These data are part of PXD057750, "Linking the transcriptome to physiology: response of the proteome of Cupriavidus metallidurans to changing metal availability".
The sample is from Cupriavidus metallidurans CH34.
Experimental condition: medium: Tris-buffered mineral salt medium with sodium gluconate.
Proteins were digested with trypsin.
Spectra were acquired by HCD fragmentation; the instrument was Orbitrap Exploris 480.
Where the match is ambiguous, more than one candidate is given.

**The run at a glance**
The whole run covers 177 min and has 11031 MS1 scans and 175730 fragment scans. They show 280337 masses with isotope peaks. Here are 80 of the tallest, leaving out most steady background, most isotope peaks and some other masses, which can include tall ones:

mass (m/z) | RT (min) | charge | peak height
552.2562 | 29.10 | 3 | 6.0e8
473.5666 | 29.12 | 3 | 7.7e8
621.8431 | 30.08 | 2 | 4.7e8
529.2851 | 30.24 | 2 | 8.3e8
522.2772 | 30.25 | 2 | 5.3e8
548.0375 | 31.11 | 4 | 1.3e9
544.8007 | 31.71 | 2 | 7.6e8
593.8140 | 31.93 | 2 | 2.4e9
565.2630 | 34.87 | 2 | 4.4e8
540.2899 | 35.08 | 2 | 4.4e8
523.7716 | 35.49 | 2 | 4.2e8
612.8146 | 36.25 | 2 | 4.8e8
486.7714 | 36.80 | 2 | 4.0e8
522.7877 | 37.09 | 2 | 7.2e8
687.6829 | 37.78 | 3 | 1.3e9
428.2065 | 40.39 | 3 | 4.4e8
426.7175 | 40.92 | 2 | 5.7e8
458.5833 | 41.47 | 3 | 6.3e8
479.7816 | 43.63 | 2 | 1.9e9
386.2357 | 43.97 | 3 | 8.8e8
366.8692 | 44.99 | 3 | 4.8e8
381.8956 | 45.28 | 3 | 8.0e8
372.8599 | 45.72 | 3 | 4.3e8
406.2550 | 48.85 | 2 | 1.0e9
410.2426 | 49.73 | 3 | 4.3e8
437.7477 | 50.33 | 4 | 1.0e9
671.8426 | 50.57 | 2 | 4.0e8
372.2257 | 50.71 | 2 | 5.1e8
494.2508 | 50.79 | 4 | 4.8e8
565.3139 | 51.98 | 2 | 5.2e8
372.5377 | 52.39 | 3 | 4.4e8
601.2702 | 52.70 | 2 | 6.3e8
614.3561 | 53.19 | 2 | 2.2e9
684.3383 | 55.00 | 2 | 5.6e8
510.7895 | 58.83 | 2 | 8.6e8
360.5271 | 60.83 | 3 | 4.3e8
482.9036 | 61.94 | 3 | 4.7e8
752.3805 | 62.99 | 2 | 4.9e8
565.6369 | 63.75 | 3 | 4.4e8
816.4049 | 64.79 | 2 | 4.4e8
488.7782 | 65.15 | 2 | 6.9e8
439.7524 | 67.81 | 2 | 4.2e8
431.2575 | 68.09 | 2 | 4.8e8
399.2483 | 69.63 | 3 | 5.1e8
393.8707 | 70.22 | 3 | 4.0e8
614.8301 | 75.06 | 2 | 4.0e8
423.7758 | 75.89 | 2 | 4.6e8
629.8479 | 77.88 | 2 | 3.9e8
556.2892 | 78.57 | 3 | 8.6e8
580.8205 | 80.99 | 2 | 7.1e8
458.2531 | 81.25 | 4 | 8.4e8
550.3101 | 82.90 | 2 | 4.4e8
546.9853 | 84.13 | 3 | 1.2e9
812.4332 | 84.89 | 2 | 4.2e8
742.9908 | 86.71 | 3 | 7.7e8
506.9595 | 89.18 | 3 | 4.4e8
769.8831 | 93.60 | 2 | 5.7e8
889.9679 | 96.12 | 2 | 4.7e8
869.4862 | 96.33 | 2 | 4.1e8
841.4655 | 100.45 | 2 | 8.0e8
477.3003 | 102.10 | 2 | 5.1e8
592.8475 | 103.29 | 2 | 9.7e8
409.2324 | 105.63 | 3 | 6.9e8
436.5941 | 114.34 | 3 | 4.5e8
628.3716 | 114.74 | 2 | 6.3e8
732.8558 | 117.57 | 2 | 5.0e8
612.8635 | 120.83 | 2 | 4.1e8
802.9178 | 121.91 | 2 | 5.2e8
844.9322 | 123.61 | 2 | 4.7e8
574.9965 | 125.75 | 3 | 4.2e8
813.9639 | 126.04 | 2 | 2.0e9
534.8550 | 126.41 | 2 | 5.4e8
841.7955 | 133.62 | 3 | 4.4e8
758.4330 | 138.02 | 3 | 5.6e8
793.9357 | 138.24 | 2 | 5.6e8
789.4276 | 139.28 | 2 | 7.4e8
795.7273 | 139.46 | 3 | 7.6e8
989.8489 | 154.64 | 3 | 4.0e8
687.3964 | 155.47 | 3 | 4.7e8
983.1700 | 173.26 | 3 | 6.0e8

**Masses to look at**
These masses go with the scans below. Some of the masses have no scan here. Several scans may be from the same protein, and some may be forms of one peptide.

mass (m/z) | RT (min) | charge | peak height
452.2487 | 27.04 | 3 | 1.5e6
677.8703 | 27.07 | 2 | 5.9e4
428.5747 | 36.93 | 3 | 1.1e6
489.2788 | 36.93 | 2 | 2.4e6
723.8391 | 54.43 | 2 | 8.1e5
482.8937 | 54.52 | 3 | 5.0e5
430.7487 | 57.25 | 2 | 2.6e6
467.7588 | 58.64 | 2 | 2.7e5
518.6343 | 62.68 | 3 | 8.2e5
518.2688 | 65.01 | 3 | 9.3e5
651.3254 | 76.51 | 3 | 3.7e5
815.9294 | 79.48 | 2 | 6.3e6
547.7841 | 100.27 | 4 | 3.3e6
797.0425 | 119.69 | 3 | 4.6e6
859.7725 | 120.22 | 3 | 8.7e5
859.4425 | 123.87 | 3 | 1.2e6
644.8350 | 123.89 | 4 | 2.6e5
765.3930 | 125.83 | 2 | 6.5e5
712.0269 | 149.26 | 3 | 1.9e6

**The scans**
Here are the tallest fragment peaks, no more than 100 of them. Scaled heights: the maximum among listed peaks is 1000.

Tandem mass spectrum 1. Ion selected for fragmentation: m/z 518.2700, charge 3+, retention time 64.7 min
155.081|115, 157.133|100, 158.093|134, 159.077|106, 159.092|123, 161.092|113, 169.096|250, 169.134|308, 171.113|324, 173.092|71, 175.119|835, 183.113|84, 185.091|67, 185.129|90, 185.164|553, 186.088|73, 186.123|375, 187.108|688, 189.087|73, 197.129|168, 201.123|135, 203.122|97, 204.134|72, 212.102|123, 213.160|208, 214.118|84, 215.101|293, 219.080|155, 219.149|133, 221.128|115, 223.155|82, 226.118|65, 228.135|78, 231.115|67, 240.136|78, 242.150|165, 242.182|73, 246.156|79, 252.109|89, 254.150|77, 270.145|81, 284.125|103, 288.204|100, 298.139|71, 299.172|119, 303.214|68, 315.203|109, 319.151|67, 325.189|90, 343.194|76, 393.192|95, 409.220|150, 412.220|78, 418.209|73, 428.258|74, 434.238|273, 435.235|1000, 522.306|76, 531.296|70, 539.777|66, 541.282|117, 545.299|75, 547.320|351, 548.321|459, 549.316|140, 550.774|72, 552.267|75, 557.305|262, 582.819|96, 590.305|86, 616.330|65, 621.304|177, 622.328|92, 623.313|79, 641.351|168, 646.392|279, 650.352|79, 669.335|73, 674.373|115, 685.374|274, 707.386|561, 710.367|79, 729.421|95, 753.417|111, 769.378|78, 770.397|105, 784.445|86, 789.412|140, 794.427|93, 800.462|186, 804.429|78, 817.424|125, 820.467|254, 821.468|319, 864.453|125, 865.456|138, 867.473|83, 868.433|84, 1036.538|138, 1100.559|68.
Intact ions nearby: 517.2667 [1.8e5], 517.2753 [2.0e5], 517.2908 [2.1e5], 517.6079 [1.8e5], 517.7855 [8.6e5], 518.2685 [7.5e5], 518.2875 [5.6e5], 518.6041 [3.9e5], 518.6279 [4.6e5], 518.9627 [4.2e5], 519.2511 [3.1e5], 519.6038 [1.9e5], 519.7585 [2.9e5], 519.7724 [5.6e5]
Identified fragments: none made
Rank 1: unassigned

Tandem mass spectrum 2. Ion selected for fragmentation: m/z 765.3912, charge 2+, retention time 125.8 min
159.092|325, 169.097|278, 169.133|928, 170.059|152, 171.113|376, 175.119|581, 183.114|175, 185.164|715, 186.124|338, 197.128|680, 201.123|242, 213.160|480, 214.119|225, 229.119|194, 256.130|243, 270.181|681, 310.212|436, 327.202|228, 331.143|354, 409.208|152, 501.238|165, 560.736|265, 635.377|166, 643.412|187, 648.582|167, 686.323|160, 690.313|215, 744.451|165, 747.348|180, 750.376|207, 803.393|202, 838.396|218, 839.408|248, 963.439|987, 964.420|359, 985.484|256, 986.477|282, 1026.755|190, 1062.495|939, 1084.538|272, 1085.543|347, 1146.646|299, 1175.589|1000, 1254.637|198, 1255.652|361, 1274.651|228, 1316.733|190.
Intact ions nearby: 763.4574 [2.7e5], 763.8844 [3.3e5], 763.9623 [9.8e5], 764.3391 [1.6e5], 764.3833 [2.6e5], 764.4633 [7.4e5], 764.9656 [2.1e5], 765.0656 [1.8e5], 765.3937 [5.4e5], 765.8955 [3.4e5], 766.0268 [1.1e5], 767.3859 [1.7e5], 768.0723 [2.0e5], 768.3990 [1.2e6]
Identified fragments:
| m/z | ion |
|---|---|
| 175.119 | y1 +R |
| 690.313 | y5 |
| 803.393 | y6 +L |
| 963.439 | y7 +C[Carbamidomethyl] |
| 1062.495 | y8 +V |
| 1175.589 | y9 +L |
| 1274.651 | y10 +V |
| 256.130 | b3 +SAP |
| 310.212 | internal PVL |
| 159.092 | imm(W) |
Rank 1: SAPVLVC[Carbamidomethyl]LWEEAR
Match probability: 99%

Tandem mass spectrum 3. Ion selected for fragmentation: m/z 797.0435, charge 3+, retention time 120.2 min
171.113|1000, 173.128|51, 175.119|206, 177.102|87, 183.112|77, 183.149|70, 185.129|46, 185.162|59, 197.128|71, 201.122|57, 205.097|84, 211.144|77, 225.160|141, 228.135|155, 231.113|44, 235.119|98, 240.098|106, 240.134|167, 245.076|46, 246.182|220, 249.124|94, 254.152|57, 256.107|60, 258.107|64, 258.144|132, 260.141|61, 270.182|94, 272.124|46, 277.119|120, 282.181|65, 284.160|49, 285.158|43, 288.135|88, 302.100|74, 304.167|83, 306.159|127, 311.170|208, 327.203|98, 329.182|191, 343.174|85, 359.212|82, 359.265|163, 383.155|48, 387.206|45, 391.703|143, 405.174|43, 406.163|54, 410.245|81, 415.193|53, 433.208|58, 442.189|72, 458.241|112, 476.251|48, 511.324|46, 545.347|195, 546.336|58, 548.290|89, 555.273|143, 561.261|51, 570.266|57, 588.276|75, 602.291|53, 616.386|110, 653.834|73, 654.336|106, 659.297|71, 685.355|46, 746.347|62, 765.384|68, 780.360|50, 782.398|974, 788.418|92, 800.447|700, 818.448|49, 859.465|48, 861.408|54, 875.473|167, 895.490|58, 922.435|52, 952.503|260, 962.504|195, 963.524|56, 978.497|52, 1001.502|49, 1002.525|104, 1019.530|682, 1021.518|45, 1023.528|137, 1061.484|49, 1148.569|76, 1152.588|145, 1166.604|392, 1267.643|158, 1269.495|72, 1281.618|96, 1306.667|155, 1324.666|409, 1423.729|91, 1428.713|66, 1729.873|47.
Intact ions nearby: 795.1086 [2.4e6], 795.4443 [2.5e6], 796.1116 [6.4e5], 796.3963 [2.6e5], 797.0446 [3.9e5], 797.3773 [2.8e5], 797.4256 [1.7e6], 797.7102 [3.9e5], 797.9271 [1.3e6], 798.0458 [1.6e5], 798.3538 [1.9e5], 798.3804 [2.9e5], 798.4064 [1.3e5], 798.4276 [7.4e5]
Identified fragments:
| m/z | ion |
|---|---|
| 175.119 | y1 +R |
| 306.159 | y2 +M |
| 548.290 | y4 +IE |
| 685.355 | y5 +H |
| 343.174 | y5 2+ |
| 782.398 | y6 +P |
| 391.703 | y6 2+ |
| 895.490 | y7 +I |
| 952.503 | y8 +G |
| 1023.528 | y9 +A |
| 1152.588 | y10 +E |
| 1281.618 | y11 +E |
| 1428.713 | y12 +F |
| 304.167 | b3 +VGF |
| 433.208 | b4 +E |
| 561.261 | b5 +Q |
| 765.384 | y6-NH3 |
| 415.193 | b4-H2O |
| 240.098 | internal EAG-H2O |
| 258.107 | internal EAG |
| 272.124 | internal VGD |
| 285.158 | internal QVG |
| 302.100 | internal GDE |
| 405.174 | internal FEQ |
| 406.163 | internal EFE |
Rank 1: VGFEQVGDEFEEAGIPHIEMR
Match probability: 99%

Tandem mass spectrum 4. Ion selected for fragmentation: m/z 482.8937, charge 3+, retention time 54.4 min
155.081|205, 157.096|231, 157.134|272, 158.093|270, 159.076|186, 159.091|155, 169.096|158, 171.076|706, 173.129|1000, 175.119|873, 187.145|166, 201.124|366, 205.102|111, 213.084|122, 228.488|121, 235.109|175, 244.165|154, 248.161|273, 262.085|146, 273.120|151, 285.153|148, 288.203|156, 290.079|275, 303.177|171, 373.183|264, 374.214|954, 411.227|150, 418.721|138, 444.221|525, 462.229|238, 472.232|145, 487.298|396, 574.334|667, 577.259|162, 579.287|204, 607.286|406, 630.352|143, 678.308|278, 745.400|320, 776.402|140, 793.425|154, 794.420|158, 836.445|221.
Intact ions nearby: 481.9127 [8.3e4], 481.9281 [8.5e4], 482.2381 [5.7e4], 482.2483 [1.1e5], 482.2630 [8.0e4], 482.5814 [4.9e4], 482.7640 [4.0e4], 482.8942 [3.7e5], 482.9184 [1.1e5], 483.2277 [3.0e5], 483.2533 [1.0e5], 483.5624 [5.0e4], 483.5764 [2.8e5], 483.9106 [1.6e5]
Identified fragments:
| m/z | ion |
|---|---|
| 175.119 | y1 +R |
| 303.177 | y2 +Q |
| 374.214 | y3 +A |
| 487.298 | y4 +L |
| 574.334 | y5 +S |
| 794.420 | y7 +GY |
| 201.124 | b2 +TV |
| 158.093 | y1-NH3 |
| 776.402 | y7-H2O |
| 173.129 | a2 |
| 262.085 | internal C[Carbamidomethyl]E-CO |
| 290.079 | internal C[Carbamidomethyl]E |
Rank 1: TVC[Carbamidomethyl]EYGYSLAQR
Match probability: 99%
Likely also present: RTDAYFNVAYTK [z=3] - y2 248.161, b3 373.183, y3 411.227, b4 444.221, b5 607.286

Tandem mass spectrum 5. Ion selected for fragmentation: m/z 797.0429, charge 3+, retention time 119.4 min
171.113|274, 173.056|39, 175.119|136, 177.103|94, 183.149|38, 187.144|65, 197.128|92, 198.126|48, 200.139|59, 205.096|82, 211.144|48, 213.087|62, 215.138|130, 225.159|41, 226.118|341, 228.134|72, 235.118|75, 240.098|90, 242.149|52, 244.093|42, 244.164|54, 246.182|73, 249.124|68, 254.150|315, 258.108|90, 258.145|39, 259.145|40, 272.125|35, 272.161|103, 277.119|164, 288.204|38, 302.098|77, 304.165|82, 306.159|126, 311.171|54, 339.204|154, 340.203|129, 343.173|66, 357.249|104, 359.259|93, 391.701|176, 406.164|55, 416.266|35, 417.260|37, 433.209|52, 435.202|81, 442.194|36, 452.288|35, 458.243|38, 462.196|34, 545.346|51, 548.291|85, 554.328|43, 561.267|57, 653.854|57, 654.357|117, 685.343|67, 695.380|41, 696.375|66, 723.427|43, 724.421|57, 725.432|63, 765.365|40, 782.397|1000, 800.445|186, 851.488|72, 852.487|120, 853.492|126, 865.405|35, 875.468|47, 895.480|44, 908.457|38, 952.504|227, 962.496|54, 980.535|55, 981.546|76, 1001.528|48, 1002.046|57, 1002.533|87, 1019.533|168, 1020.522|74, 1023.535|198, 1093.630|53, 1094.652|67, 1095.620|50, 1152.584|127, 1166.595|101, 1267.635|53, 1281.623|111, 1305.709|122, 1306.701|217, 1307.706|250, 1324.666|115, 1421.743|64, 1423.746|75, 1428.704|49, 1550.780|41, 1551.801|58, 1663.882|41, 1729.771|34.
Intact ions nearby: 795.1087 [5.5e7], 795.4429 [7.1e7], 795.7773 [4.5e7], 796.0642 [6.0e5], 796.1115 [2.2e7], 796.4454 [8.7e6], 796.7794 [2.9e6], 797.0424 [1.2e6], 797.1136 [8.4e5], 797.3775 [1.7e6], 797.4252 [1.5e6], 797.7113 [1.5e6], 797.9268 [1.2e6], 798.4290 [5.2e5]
Same precursor as scan 3. Shared peaks include scan 3's y6, y6 2+, y7, y8, y9, y10, y11 and y12.
Identified fragments:
| m/z | ion |
|---|---|
| 175.119 | y1 +R |
| 306.159 | y2 +M |
| 435.202 | y3 +E |
| 548.291 | y4 +I |
| 685.343 | y5 +H |
| 343.173 | y5 2+ |
| 782.397 | y6 +P |
| 391.701 | y6 2+ |
| 895.480 | y7 +I |
| 952.504 | y8 +G |
| 1023.535 | y9 +A |
| 1152.584 | y10 +E |
| 1281.623 | y11 +E |
| 1428.704 | y12 +F |
| 1729.771 | y15 +GDE |
| 865.405 | y15 2+ |
| 304.165 | b3 +VGF |
| 433.209 | b4 +E |
| 561.267 | b5 +Q |
| 765.365 | y6-NH3 |
| 240.098 | internal EAG-H2O |
| 242.149 | internal AGI |
| 258.108 | internal EAG |
| 272.125 | internal VGD |
| 302.098 | internal GDE |
| 339.204 | internal AGIP |
| 462.196 | internal GFEQ |
Rank 1: VGFEQVGDEFEEAGIPHIEMR
Match probability: 99%

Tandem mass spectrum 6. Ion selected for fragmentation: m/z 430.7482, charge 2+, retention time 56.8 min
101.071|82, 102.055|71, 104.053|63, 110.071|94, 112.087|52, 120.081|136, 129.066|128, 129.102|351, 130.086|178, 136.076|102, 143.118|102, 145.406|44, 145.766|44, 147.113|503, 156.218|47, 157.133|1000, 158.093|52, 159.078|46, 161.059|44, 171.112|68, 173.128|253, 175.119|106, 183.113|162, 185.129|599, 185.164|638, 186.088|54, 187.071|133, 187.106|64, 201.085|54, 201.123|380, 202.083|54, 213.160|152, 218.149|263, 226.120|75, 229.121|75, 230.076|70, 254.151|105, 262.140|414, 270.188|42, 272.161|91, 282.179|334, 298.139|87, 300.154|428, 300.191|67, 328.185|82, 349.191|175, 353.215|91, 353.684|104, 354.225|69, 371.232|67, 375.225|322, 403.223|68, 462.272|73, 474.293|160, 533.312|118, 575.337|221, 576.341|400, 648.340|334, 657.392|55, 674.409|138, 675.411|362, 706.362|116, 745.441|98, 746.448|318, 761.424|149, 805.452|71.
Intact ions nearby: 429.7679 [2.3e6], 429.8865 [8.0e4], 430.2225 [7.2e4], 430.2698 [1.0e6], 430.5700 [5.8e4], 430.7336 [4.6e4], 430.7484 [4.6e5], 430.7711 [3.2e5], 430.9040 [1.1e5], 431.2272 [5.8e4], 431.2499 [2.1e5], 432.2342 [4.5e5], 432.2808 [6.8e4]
Identified fragments:
| m/z | ion |
|---|---|
| 147.113 | y1 +K |
| 218.149 | y2 +A |
| 349.191 | y3 +M |
| 462.272 | y4 +L |
| 533.312 | y5 +A |
| 648.340 | y6 +D |
| 761.424 | y7 +L |
| 213.160 | b2 +VL |
| 328.185 | b3 +D |
| 129.102 | y1-H2O |
| 130.086 | y1-NH3 |
| 201.123 | y2-NH3 |
| 185.164 | a2 |
| 300.191 | a3 |
| 300.154 | internal LDA |
| 104.053 | imm(M) |
Rank 1: VLDALMAK
Match probability: 99%
Likely also present: LAVTVLDK [z=2] - b2 185.129, y2 262.140, y3 375.225, y4 474.293, y5 575.337, y6 674.409, y7 745.441

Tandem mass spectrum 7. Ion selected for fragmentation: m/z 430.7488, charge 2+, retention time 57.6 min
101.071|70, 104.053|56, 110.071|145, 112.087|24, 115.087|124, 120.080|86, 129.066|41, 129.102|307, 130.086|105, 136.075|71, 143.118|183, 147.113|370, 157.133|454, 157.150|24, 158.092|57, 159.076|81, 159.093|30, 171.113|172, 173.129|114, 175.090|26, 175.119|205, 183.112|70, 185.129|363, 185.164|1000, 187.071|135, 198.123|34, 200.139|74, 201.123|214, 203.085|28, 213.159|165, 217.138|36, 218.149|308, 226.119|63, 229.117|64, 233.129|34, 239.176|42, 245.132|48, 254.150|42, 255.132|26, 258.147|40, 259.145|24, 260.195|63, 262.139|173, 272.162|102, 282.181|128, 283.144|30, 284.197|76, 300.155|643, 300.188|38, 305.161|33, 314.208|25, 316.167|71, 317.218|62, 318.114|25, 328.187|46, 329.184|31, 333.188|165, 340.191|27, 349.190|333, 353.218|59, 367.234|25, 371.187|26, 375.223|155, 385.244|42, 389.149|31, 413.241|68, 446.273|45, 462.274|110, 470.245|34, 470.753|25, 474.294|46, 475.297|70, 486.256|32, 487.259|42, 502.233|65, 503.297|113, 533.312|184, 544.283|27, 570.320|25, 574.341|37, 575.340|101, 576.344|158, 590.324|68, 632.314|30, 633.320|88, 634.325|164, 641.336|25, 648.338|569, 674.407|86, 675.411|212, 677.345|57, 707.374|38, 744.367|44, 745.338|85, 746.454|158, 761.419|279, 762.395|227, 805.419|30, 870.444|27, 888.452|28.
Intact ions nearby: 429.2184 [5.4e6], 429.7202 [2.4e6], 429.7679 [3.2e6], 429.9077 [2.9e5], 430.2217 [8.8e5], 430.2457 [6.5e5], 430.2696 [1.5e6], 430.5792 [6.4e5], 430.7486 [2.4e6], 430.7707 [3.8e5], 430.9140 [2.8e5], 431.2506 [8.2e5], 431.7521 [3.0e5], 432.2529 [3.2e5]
Same precursor as scan 6. Recurring here: scan 6's b3, y1, y2, y3, y4, y5, y6 and y7.
Identified fragments:
| m/z | ion |
|---|---|
| 147.113 | y1 +K |
| 218.149 | y2 +A |
| 349.190 | y3 +M |
| 462.274 | y4 +L |
| 533.312 | y5 +A |
| 648.338 | y6 +D |
| 761.419 | y7 +L |
| 213.159 | b2 +VL |
| 328.187 | b3 +D |
| 129.102 | y1-H2O |
| 130.086 | y1-NH3 |
| 200.139 | y2-H2O |
| 201.123 | y2-NH3 |
| 185.164 | a2 |
| 300.188 | a3 |
| 300.155 | internal LDA |
| 316.167 | internal ALM |
| 413.241 | internal LDAL |
| 104.053 | imm(M) |
Rank 1: VLDALMAK
Match probability: 99%
Likely also present: LAVTVLDK [z=2] - b2 185.129, y2 262.139, b3 284.197, y3 375.223, b4 385.244, y4 474.294, y5 575.340, y6 674.407

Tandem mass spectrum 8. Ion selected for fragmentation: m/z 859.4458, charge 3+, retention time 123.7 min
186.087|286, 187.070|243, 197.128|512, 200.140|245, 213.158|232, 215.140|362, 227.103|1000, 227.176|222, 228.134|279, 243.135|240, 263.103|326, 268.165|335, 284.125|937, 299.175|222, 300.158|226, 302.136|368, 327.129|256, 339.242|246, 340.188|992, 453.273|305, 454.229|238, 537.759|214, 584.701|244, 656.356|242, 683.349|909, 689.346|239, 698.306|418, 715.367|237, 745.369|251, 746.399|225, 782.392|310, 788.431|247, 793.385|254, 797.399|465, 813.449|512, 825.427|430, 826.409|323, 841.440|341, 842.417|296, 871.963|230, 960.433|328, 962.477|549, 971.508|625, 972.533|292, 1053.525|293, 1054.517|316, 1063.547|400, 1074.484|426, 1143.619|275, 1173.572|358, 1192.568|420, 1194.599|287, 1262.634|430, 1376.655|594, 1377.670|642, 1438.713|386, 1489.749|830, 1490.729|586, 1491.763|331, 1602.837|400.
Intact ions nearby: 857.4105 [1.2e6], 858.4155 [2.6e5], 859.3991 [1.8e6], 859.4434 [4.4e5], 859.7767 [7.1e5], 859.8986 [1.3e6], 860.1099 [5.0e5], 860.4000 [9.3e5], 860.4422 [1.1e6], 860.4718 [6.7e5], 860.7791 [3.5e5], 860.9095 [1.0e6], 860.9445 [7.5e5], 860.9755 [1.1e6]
Identified fragments:
| m/z | ion |
|---|---|
| 683.349 | y5 |
| 825.427 | y7 +AA |
| 962.477 | y8 +H |
| 1063.547 | y9 +T |
| 1262.634 | y11 +AQ |
| 1376.655 | y12 +N |
| 1489.749 | y13 +L |
| 745.369 | y13 2+ |
| 1602.837 | y14 +I |
| 971.508 | y17 2+ +PEL |
| 302.136 | b3 +ATE |
| 1173.572 | y10-H2O |
| 284.125 | b3-H2O |
| 454.229 | b5-H2O |
| 340.188 | internal PEL |
| 453.273 | internal PELI |
Rank 1: ATELGYPELILNAQTHAAPFYTR
Match probability: 90%

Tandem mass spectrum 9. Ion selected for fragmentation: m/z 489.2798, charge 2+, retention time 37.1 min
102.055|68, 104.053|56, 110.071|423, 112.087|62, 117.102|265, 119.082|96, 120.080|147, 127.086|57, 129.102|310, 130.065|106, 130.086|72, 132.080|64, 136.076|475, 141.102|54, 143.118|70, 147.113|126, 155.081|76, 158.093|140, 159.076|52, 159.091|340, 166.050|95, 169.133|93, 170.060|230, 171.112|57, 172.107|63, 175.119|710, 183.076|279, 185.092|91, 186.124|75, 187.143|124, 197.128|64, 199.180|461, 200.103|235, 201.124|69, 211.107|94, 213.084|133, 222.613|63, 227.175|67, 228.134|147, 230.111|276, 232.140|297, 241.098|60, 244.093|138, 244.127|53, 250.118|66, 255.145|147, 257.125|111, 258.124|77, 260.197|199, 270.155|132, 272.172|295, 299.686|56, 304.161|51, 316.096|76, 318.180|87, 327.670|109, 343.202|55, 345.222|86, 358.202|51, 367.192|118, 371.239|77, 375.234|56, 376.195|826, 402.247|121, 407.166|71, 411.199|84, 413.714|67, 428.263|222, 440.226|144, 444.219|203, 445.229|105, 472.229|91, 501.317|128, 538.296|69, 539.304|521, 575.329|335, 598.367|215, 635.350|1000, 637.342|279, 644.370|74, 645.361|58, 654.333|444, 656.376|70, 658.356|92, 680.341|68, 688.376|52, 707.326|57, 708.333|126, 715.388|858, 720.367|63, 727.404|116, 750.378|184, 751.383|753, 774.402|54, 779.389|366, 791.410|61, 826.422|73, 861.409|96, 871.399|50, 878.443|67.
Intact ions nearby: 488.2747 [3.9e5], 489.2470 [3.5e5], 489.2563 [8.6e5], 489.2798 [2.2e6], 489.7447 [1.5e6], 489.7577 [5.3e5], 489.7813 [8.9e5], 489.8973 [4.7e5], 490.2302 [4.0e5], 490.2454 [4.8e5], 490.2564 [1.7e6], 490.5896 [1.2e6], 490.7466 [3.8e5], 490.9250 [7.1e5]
Identified fragments:
| m/z | ion |
|---|---|
| 175.119 | y1 +R |
| 232.140 | y2 +G |
| 345.222 | y3 +I |
| 539.304 | y5 +GH |
| 270.155 | y5 2+ |
| 654.333 | y6 +D |
| 327.670 | y6 2+ |
| 751.383 | y7 +P |
| 376.195 | y7 2+ |
| 227.175 | b2 +LL |
| 158.093 | y1-NH3 |
| 367.192 | y7-H2O 2+ |
| 199.180 | a2 |
| 407.166 | internal PDGH |
| 110.071 | imm(H) |
| 112.087 | imm(R-NH3) |
Rank 1: LLPDGHIGR
Match probability: 98%
Likely also present: SSVHPEAYPVVQR [z=3] - y3 402.247, b4 411.199, y4 501.317, y5 598.367, b7 708.333

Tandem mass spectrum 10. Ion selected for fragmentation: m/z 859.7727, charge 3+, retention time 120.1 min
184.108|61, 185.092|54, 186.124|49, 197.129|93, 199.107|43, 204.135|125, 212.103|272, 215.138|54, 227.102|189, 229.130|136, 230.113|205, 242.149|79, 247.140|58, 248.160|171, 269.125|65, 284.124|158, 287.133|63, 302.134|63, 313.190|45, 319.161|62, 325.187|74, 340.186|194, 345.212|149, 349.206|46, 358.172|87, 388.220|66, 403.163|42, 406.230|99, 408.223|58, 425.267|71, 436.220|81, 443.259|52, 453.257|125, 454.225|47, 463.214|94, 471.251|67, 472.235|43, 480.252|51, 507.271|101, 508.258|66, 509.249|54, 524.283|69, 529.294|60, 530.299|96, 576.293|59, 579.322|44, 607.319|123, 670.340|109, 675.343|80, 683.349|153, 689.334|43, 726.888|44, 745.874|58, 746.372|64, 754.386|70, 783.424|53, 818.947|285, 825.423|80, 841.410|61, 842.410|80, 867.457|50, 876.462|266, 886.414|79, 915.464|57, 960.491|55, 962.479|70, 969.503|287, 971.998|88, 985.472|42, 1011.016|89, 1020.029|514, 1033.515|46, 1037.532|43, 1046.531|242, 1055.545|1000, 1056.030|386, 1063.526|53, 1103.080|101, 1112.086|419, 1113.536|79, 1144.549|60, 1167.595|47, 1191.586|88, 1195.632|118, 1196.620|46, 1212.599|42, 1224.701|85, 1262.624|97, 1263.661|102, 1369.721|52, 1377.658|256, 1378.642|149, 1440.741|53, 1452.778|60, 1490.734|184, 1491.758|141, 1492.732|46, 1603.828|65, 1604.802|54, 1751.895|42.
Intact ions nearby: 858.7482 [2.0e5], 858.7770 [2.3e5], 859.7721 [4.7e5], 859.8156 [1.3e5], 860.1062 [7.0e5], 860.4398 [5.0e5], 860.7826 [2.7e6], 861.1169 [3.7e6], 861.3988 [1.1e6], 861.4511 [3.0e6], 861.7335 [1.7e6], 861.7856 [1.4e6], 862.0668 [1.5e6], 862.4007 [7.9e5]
Against scan 8, the neutral mass is about 0.98 Da heavier. Shared peaks include that scan's b3, y5, y7, y8, y9 and y11. Moved by the same mass, divided by the ion's charge: scan 8's y12 to 1377.658, y13 to 1490.734, y13 2+ to 745.874, y14 to 1603.828, y17 2+ to 971.998.
Identified fragments:
| m/z | ion |
|---|---|
| 683.349 | y5 |
| 754.386 | y6 +A |
| 825.423 | y7 +A |
| 962.479 | y8 +H |
| 1063.526 | y9 +T |
| 1191.586 | y10 +Q |
| 1262.624 | y11 +A |
| 1377.658 | y12 +N[Deamidated] |
| 689.334 | y12 2+ |
| 1490.734 | y13 +L |
| 745.874 | y13 2+ |
| 1603.828 | y14 +I |
| 971.998 | y17 2+ +PEL |
| 302.134 | b3 +ATE |
| 472.235 | b5 +LG |
| 284.124 | b3-H2O |
| 454.225 | b5-H2O |
| 746.372 | y13 2+ 13C |
Rank 1: ATELGYPELILN[Deamidated]AQTHAAPFYTR
Match probability: 90%

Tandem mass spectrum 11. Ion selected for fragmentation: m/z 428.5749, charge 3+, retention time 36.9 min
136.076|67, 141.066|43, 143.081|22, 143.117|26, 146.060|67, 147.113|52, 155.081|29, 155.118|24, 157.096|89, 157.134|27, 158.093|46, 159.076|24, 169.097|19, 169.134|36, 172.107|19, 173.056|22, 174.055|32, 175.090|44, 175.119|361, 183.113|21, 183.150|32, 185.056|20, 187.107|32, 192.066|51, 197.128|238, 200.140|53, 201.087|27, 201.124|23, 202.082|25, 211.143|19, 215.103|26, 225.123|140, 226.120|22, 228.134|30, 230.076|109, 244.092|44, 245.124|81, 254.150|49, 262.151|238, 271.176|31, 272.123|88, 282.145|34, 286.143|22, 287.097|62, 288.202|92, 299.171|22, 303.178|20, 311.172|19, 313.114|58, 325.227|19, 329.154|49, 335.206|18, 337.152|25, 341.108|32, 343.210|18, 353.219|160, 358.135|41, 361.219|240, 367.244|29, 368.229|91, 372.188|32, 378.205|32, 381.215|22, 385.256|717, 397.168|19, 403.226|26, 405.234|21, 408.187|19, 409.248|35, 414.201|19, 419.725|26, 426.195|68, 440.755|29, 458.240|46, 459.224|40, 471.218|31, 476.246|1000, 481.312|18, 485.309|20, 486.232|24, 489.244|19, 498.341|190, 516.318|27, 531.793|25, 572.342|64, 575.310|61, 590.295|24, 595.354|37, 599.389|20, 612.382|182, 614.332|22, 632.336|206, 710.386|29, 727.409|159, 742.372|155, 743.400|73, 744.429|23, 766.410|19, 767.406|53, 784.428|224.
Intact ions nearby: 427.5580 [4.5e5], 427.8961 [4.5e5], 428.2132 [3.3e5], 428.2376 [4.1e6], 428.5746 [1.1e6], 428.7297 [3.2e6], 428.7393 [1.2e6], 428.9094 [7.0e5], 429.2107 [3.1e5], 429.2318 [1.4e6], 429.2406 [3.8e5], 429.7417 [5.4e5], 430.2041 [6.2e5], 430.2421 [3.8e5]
Identified fragments: none made
Rank 1: no confident match

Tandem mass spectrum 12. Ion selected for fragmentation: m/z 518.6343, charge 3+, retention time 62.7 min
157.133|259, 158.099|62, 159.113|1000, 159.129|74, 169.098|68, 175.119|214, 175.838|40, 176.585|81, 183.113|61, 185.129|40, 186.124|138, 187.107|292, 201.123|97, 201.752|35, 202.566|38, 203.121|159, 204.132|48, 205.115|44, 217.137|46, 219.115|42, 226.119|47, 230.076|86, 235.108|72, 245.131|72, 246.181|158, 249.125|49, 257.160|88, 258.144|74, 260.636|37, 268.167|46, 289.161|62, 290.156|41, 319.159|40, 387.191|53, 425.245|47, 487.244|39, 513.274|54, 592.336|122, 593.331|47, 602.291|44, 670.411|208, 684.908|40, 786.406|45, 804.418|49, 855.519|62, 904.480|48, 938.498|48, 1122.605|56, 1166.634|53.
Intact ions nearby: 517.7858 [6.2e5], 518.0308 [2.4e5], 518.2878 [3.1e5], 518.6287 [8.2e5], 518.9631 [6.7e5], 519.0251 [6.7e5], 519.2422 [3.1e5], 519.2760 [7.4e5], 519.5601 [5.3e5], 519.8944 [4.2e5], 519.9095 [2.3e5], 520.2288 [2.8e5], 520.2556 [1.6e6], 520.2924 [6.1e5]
Identified fragments: none made
Rank 1: not identified

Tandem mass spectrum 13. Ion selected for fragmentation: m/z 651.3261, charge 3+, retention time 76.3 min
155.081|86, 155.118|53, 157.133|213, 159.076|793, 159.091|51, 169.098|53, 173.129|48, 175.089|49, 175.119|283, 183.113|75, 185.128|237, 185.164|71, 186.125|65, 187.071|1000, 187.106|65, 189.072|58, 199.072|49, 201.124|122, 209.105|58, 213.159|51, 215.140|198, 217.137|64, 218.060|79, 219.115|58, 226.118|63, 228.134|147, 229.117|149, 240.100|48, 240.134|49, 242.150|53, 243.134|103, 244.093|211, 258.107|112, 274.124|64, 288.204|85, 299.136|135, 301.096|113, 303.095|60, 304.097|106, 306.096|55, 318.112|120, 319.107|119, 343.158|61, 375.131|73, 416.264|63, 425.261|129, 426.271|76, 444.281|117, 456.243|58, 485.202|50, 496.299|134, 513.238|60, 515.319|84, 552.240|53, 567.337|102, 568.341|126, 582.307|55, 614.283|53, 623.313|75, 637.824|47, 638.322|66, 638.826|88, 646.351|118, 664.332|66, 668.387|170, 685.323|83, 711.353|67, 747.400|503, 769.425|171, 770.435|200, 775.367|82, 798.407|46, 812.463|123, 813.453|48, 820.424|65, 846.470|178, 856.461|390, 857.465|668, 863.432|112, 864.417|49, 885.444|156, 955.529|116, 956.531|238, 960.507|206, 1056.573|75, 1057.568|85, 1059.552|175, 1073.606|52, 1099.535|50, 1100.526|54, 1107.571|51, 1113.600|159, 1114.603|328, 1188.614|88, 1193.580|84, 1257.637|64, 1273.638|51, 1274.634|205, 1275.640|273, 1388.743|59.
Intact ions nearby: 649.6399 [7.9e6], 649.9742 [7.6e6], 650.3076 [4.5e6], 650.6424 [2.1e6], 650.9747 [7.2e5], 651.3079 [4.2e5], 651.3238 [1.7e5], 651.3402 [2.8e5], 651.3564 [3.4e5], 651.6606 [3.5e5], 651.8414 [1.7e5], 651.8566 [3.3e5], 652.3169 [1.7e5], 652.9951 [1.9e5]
Identified fragments: none made
Rank 1: unidentified
A peptide near this m/z would explain some peaks: LDLNVTTEGAIR [z=2] - y1 175.119, b2 229.117, y2 288.204, y4 416.264, b4 456.243, y6 646.351, y7 747.400, y8 846.470, y9 960.507, y11 1188.614

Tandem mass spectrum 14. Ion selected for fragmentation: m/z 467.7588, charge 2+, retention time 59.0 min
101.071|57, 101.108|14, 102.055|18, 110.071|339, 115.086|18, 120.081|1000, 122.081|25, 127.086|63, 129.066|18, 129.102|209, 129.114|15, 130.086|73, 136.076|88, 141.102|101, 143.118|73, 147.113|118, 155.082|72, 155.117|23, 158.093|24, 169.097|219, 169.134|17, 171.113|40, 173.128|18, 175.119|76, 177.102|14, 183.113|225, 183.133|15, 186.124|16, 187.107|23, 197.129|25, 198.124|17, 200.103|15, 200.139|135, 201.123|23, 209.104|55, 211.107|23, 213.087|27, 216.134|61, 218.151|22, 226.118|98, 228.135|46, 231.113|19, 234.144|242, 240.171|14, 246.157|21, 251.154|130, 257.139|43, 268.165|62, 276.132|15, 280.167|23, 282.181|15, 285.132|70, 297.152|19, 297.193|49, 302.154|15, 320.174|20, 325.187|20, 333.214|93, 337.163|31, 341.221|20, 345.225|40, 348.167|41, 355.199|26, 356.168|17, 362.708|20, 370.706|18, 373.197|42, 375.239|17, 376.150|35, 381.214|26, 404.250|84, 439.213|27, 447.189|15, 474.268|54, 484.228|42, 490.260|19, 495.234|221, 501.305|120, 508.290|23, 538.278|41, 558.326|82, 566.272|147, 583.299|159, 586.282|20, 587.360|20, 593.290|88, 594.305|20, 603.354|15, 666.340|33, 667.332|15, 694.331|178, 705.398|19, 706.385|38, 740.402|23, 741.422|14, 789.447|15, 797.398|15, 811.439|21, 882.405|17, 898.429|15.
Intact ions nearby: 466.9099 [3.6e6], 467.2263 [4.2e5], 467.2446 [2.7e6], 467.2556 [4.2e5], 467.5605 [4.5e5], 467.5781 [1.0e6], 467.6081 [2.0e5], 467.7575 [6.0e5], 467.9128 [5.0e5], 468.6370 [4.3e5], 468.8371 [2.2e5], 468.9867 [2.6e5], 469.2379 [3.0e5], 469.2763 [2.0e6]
Identified fragments:
| m/z | ion |
|---|---|
| 175.119 | y1 +R |
| 345.225 | y3 +GL |
| 474.268 | y4 +E |
| 587.360 | y5 +I |
| 362.708 | y6 2+ +H |
| 211.107 | b2 +[Gln->pyro-Glu]-QV |
| 348.167 | b3 +H |
| 158.093 | y1-NH3 |
| 183.113 | a2 |
| 320.174 | a3 |
| 101.071 | imm(Q) |
| 102.055 | imm(E) |
| 110.071 | imm(H) |
| 129.114 | imm(R) |
Rank 1: [Gln->pyro-Glu]-QVHIEGLR
Match probability: 75%
Other candidates: NLIPDYAK as its M+1 isotope [5%]

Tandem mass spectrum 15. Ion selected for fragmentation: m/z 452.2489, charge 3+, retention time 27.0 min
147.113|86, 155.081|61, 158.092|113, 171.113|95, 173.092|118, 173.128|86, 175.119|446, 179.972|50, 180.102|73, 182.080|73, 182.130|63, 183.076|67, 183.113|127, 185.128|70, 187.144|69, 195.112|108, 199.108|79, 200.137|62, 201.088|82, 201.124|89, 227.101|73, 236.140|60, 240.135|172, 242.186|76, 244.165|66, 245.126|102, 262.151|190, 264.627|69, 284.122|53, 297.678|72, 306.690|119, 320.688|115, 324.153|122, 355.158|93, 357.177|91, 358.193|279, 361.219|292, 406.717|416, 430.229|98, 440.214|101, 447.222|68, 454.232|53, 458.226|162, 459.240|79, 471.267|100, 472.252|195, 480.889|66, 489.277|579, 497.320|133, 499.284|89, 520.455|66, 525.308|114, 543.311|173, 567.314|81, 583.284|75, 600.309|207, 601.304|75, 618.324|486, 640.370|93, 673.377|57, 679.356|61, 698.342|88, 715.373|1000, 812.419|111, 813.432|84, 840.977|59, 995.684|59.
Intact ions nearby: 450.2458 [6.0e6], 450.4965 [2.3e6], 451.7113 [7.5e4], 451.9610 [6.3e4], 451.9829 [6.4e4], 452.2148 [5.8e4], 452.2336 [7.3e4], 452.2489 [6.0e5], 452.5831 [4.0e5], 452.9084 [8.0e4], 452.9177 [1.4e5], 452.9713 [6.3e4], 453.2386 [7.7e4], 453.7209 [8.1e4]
Identified fragments:
| m/z | ion |
|---|---|
| 175.119 | y1 +R |
| 262.151 | y2 +S |
| 361.219 | y3 +V |
| 489.277 | y4 +Q |
| 618.324 | y5 +E |
| 715.373 | y6 +P |
| 358.193 | y6 2+ |
| 812.419 | y7 +P |
| 406.717 | y7 2+ |
| 242.186 | b2 +LK |
| 543.311 | b5 +EAT |
| 640.370 | b6 +P |
| 320.688 | b6 2+ |
| 158.092 | y1-NH3 |
| 245.126 | y2-NH3 |
| 471.267 | y4-H2O |
| 472.252 | y4-NH3 |
| 236.140 | y4-H2O 2+ |
| 600.309 | y5-H2O |
| 698.342 | y6-NH3 |
| 525.308 | b5-H2O |
| 155.081 | internal AT-H2O |
| 171.113 | internal TP-CO |
| 173.092 | internal AT |
| 183.076 | internal EA-H2O |
| 195.112 | internal PP |
| 199.108 | internal TP |
| 201.088 | internal EA |
| 227.101 | internal PE |
| 324.153 | internal PPE |
| 357.177 | internal EQV |
| 430.229 | internal KEAT |
| 454.232 | internal PEQV |
Rank 1: LKEATPPEQVSR
Match probability: 99%

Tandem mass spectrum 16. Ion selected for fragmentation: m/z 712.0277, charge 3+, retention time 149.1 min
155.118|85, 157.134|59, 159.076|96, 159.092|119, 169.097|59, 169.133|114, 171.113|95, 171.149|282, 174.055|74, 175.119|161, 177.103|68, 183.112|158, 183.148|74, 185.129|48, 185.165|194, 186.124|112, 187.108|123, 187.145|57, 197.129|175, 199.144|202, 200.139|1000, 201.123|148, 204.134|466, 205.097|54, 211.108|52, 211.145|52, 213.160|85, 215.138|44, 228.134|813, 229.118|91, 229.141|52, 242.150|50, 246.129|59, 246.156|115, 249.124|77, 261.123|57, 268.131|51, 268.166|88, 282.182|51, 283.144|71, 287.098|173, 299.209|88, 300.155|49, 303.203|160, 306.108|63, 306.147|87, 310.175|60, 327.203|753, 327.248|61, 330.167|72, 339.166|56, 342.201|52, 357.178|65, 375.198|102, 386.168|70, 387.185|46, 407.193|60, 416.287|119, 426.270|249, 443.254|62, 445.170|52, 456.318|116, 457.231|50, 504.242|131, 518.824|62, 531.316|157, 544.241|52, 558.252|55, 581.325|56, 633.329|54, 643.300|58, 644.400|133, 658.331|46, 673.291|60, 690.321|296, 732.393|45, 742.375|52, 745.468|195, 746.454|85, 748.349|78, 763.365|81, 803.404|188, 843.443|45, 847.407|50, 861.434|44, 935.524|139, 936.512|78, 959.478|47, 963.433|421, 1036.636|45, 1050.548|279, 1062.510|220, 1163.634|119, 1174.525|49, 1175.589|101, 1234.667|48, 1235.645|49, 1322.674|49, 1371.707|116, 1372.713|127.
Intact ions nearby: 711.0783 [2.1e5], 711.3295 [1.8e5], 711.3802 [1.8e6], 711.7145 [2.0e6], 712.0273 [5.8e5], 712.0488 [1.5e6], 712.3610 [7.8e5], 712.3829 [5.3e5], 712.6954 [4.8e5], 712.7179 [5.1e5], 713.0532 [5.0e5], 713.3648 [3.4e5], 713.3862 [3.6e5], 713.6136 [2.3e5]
Relative to scan 2, this peptide measures about 604.29 Da heavier. Recurring here: scan 2's y1, y5, y6, y7, y8 and y9.
Identified fragments:
| m/z | ion |
|---|---|
| 175.119 | y1 +R |
| 246.156 | y2 +A |
| 375.198 | y3 +E |
| 690.321 | y5 +WE |
| 803.404 | y6 +L |
| 963.433 | y7 +C[Carbamidomethyl] |
| 1062.510 | y8 +V |
| 1175.589 | y9 +L |
| 1371.707 | y11 +PV |
| 159.076 | b2 +SA |
| 306.147 | b3 +F |
| 407.193 | b4 +T |
| 504.242 | b5 +P |
| 763.365 | b8 +TSA |
| 959.478 | b10 +PV |
| 673.291 | y5-NH3 |
| 159.092 | imm(W) |
| 1372.713 | y11 13C |
Rank 1: SAFTPTSAPVLVC[Carbamidomethyl]LWEEAR
Match probability: 99%

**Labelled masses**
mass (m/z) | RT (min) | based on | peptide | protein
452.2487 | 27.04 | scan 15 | LKEATPPEQVSR | Cell division protein ZipA (Q1LNG6)
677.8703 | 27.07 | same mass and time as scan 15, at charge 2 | LKEATPPEQVSR | Cell division protein ZipA (Q1LNG6)
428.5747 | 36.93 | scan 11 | unknown | -
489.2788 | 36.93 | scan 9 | LLPDGHIGR | Predicted acyltransferase (Q1LMB4)
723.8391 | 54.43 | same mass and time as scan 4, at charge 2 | TVC[Carbamidomethyl]EYGYSLAQR | Cell division protein ZipA (Q1LNG6)
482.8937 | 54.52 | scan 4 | TVC[Carbamidomethyl]EYGYSLAQR | Cell division protein ZipA (Q1LNG6)
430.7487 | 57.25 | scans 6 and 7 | VLDALMAK | Predicted acyltransferase (Q1LMB4)
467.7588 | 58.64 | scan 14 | [Gln->pyro-Glu]-QVHIEGLR (uncertain) | Cell division protein ZipA (Q1LNG6), if the peptide is right
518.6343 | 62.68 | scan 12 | unknown | -
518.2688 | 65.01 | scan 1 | unknown | -
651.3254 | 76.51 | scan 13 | unknown | -
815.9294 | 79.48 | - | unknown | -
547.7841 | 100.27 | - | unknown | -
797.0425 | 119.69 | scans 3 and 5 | VGFEQVGDEFEEAGIPHIEMR | Predicted acyltransferase (Q1LMB4)
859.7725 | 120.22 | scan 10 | ATELGYPELILN[Deamidated]AQTHAAPFYTR | Predicted acyltransferase (Q1LMB4)
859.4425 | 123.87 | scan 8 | ATELGYPELILNAQTHAAPFYTR | Predicted acyltransferase (Q1LMB4)
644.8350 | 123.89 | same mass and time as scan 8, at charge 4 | ATELGYPELILNAQTHAAPFYTR | Predicted acyltransferase (Q1LMB4)
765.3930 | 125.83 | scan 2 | SAPVLVC[Carbamidomethyl]LWEEAR | Predicted acyltransferase (Q1LMB4)
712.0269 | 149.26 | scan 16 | SAFTPTSAPVLVC[Carbamidomethyl]LWEEAR | Predicted acyltransferase (Q1LMB4)

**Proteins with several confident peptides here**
- Scans 2, 3, 5, 6, 7, 8, 9, 10 and 16: 6 peptides of Predicted acyltransferase (Rmet_1833, Q1LMB4). These scans cover residues 2-20, 68-76 and 92-143 of its 147 residues.
- Scans 4 and 15: 2 peptides of Cell division protein ZipA (Rmet_1427, Q1LNG6). These scans cover residues 61-72 and 378-389 of its 439 residues. Scan 14 may belong here too.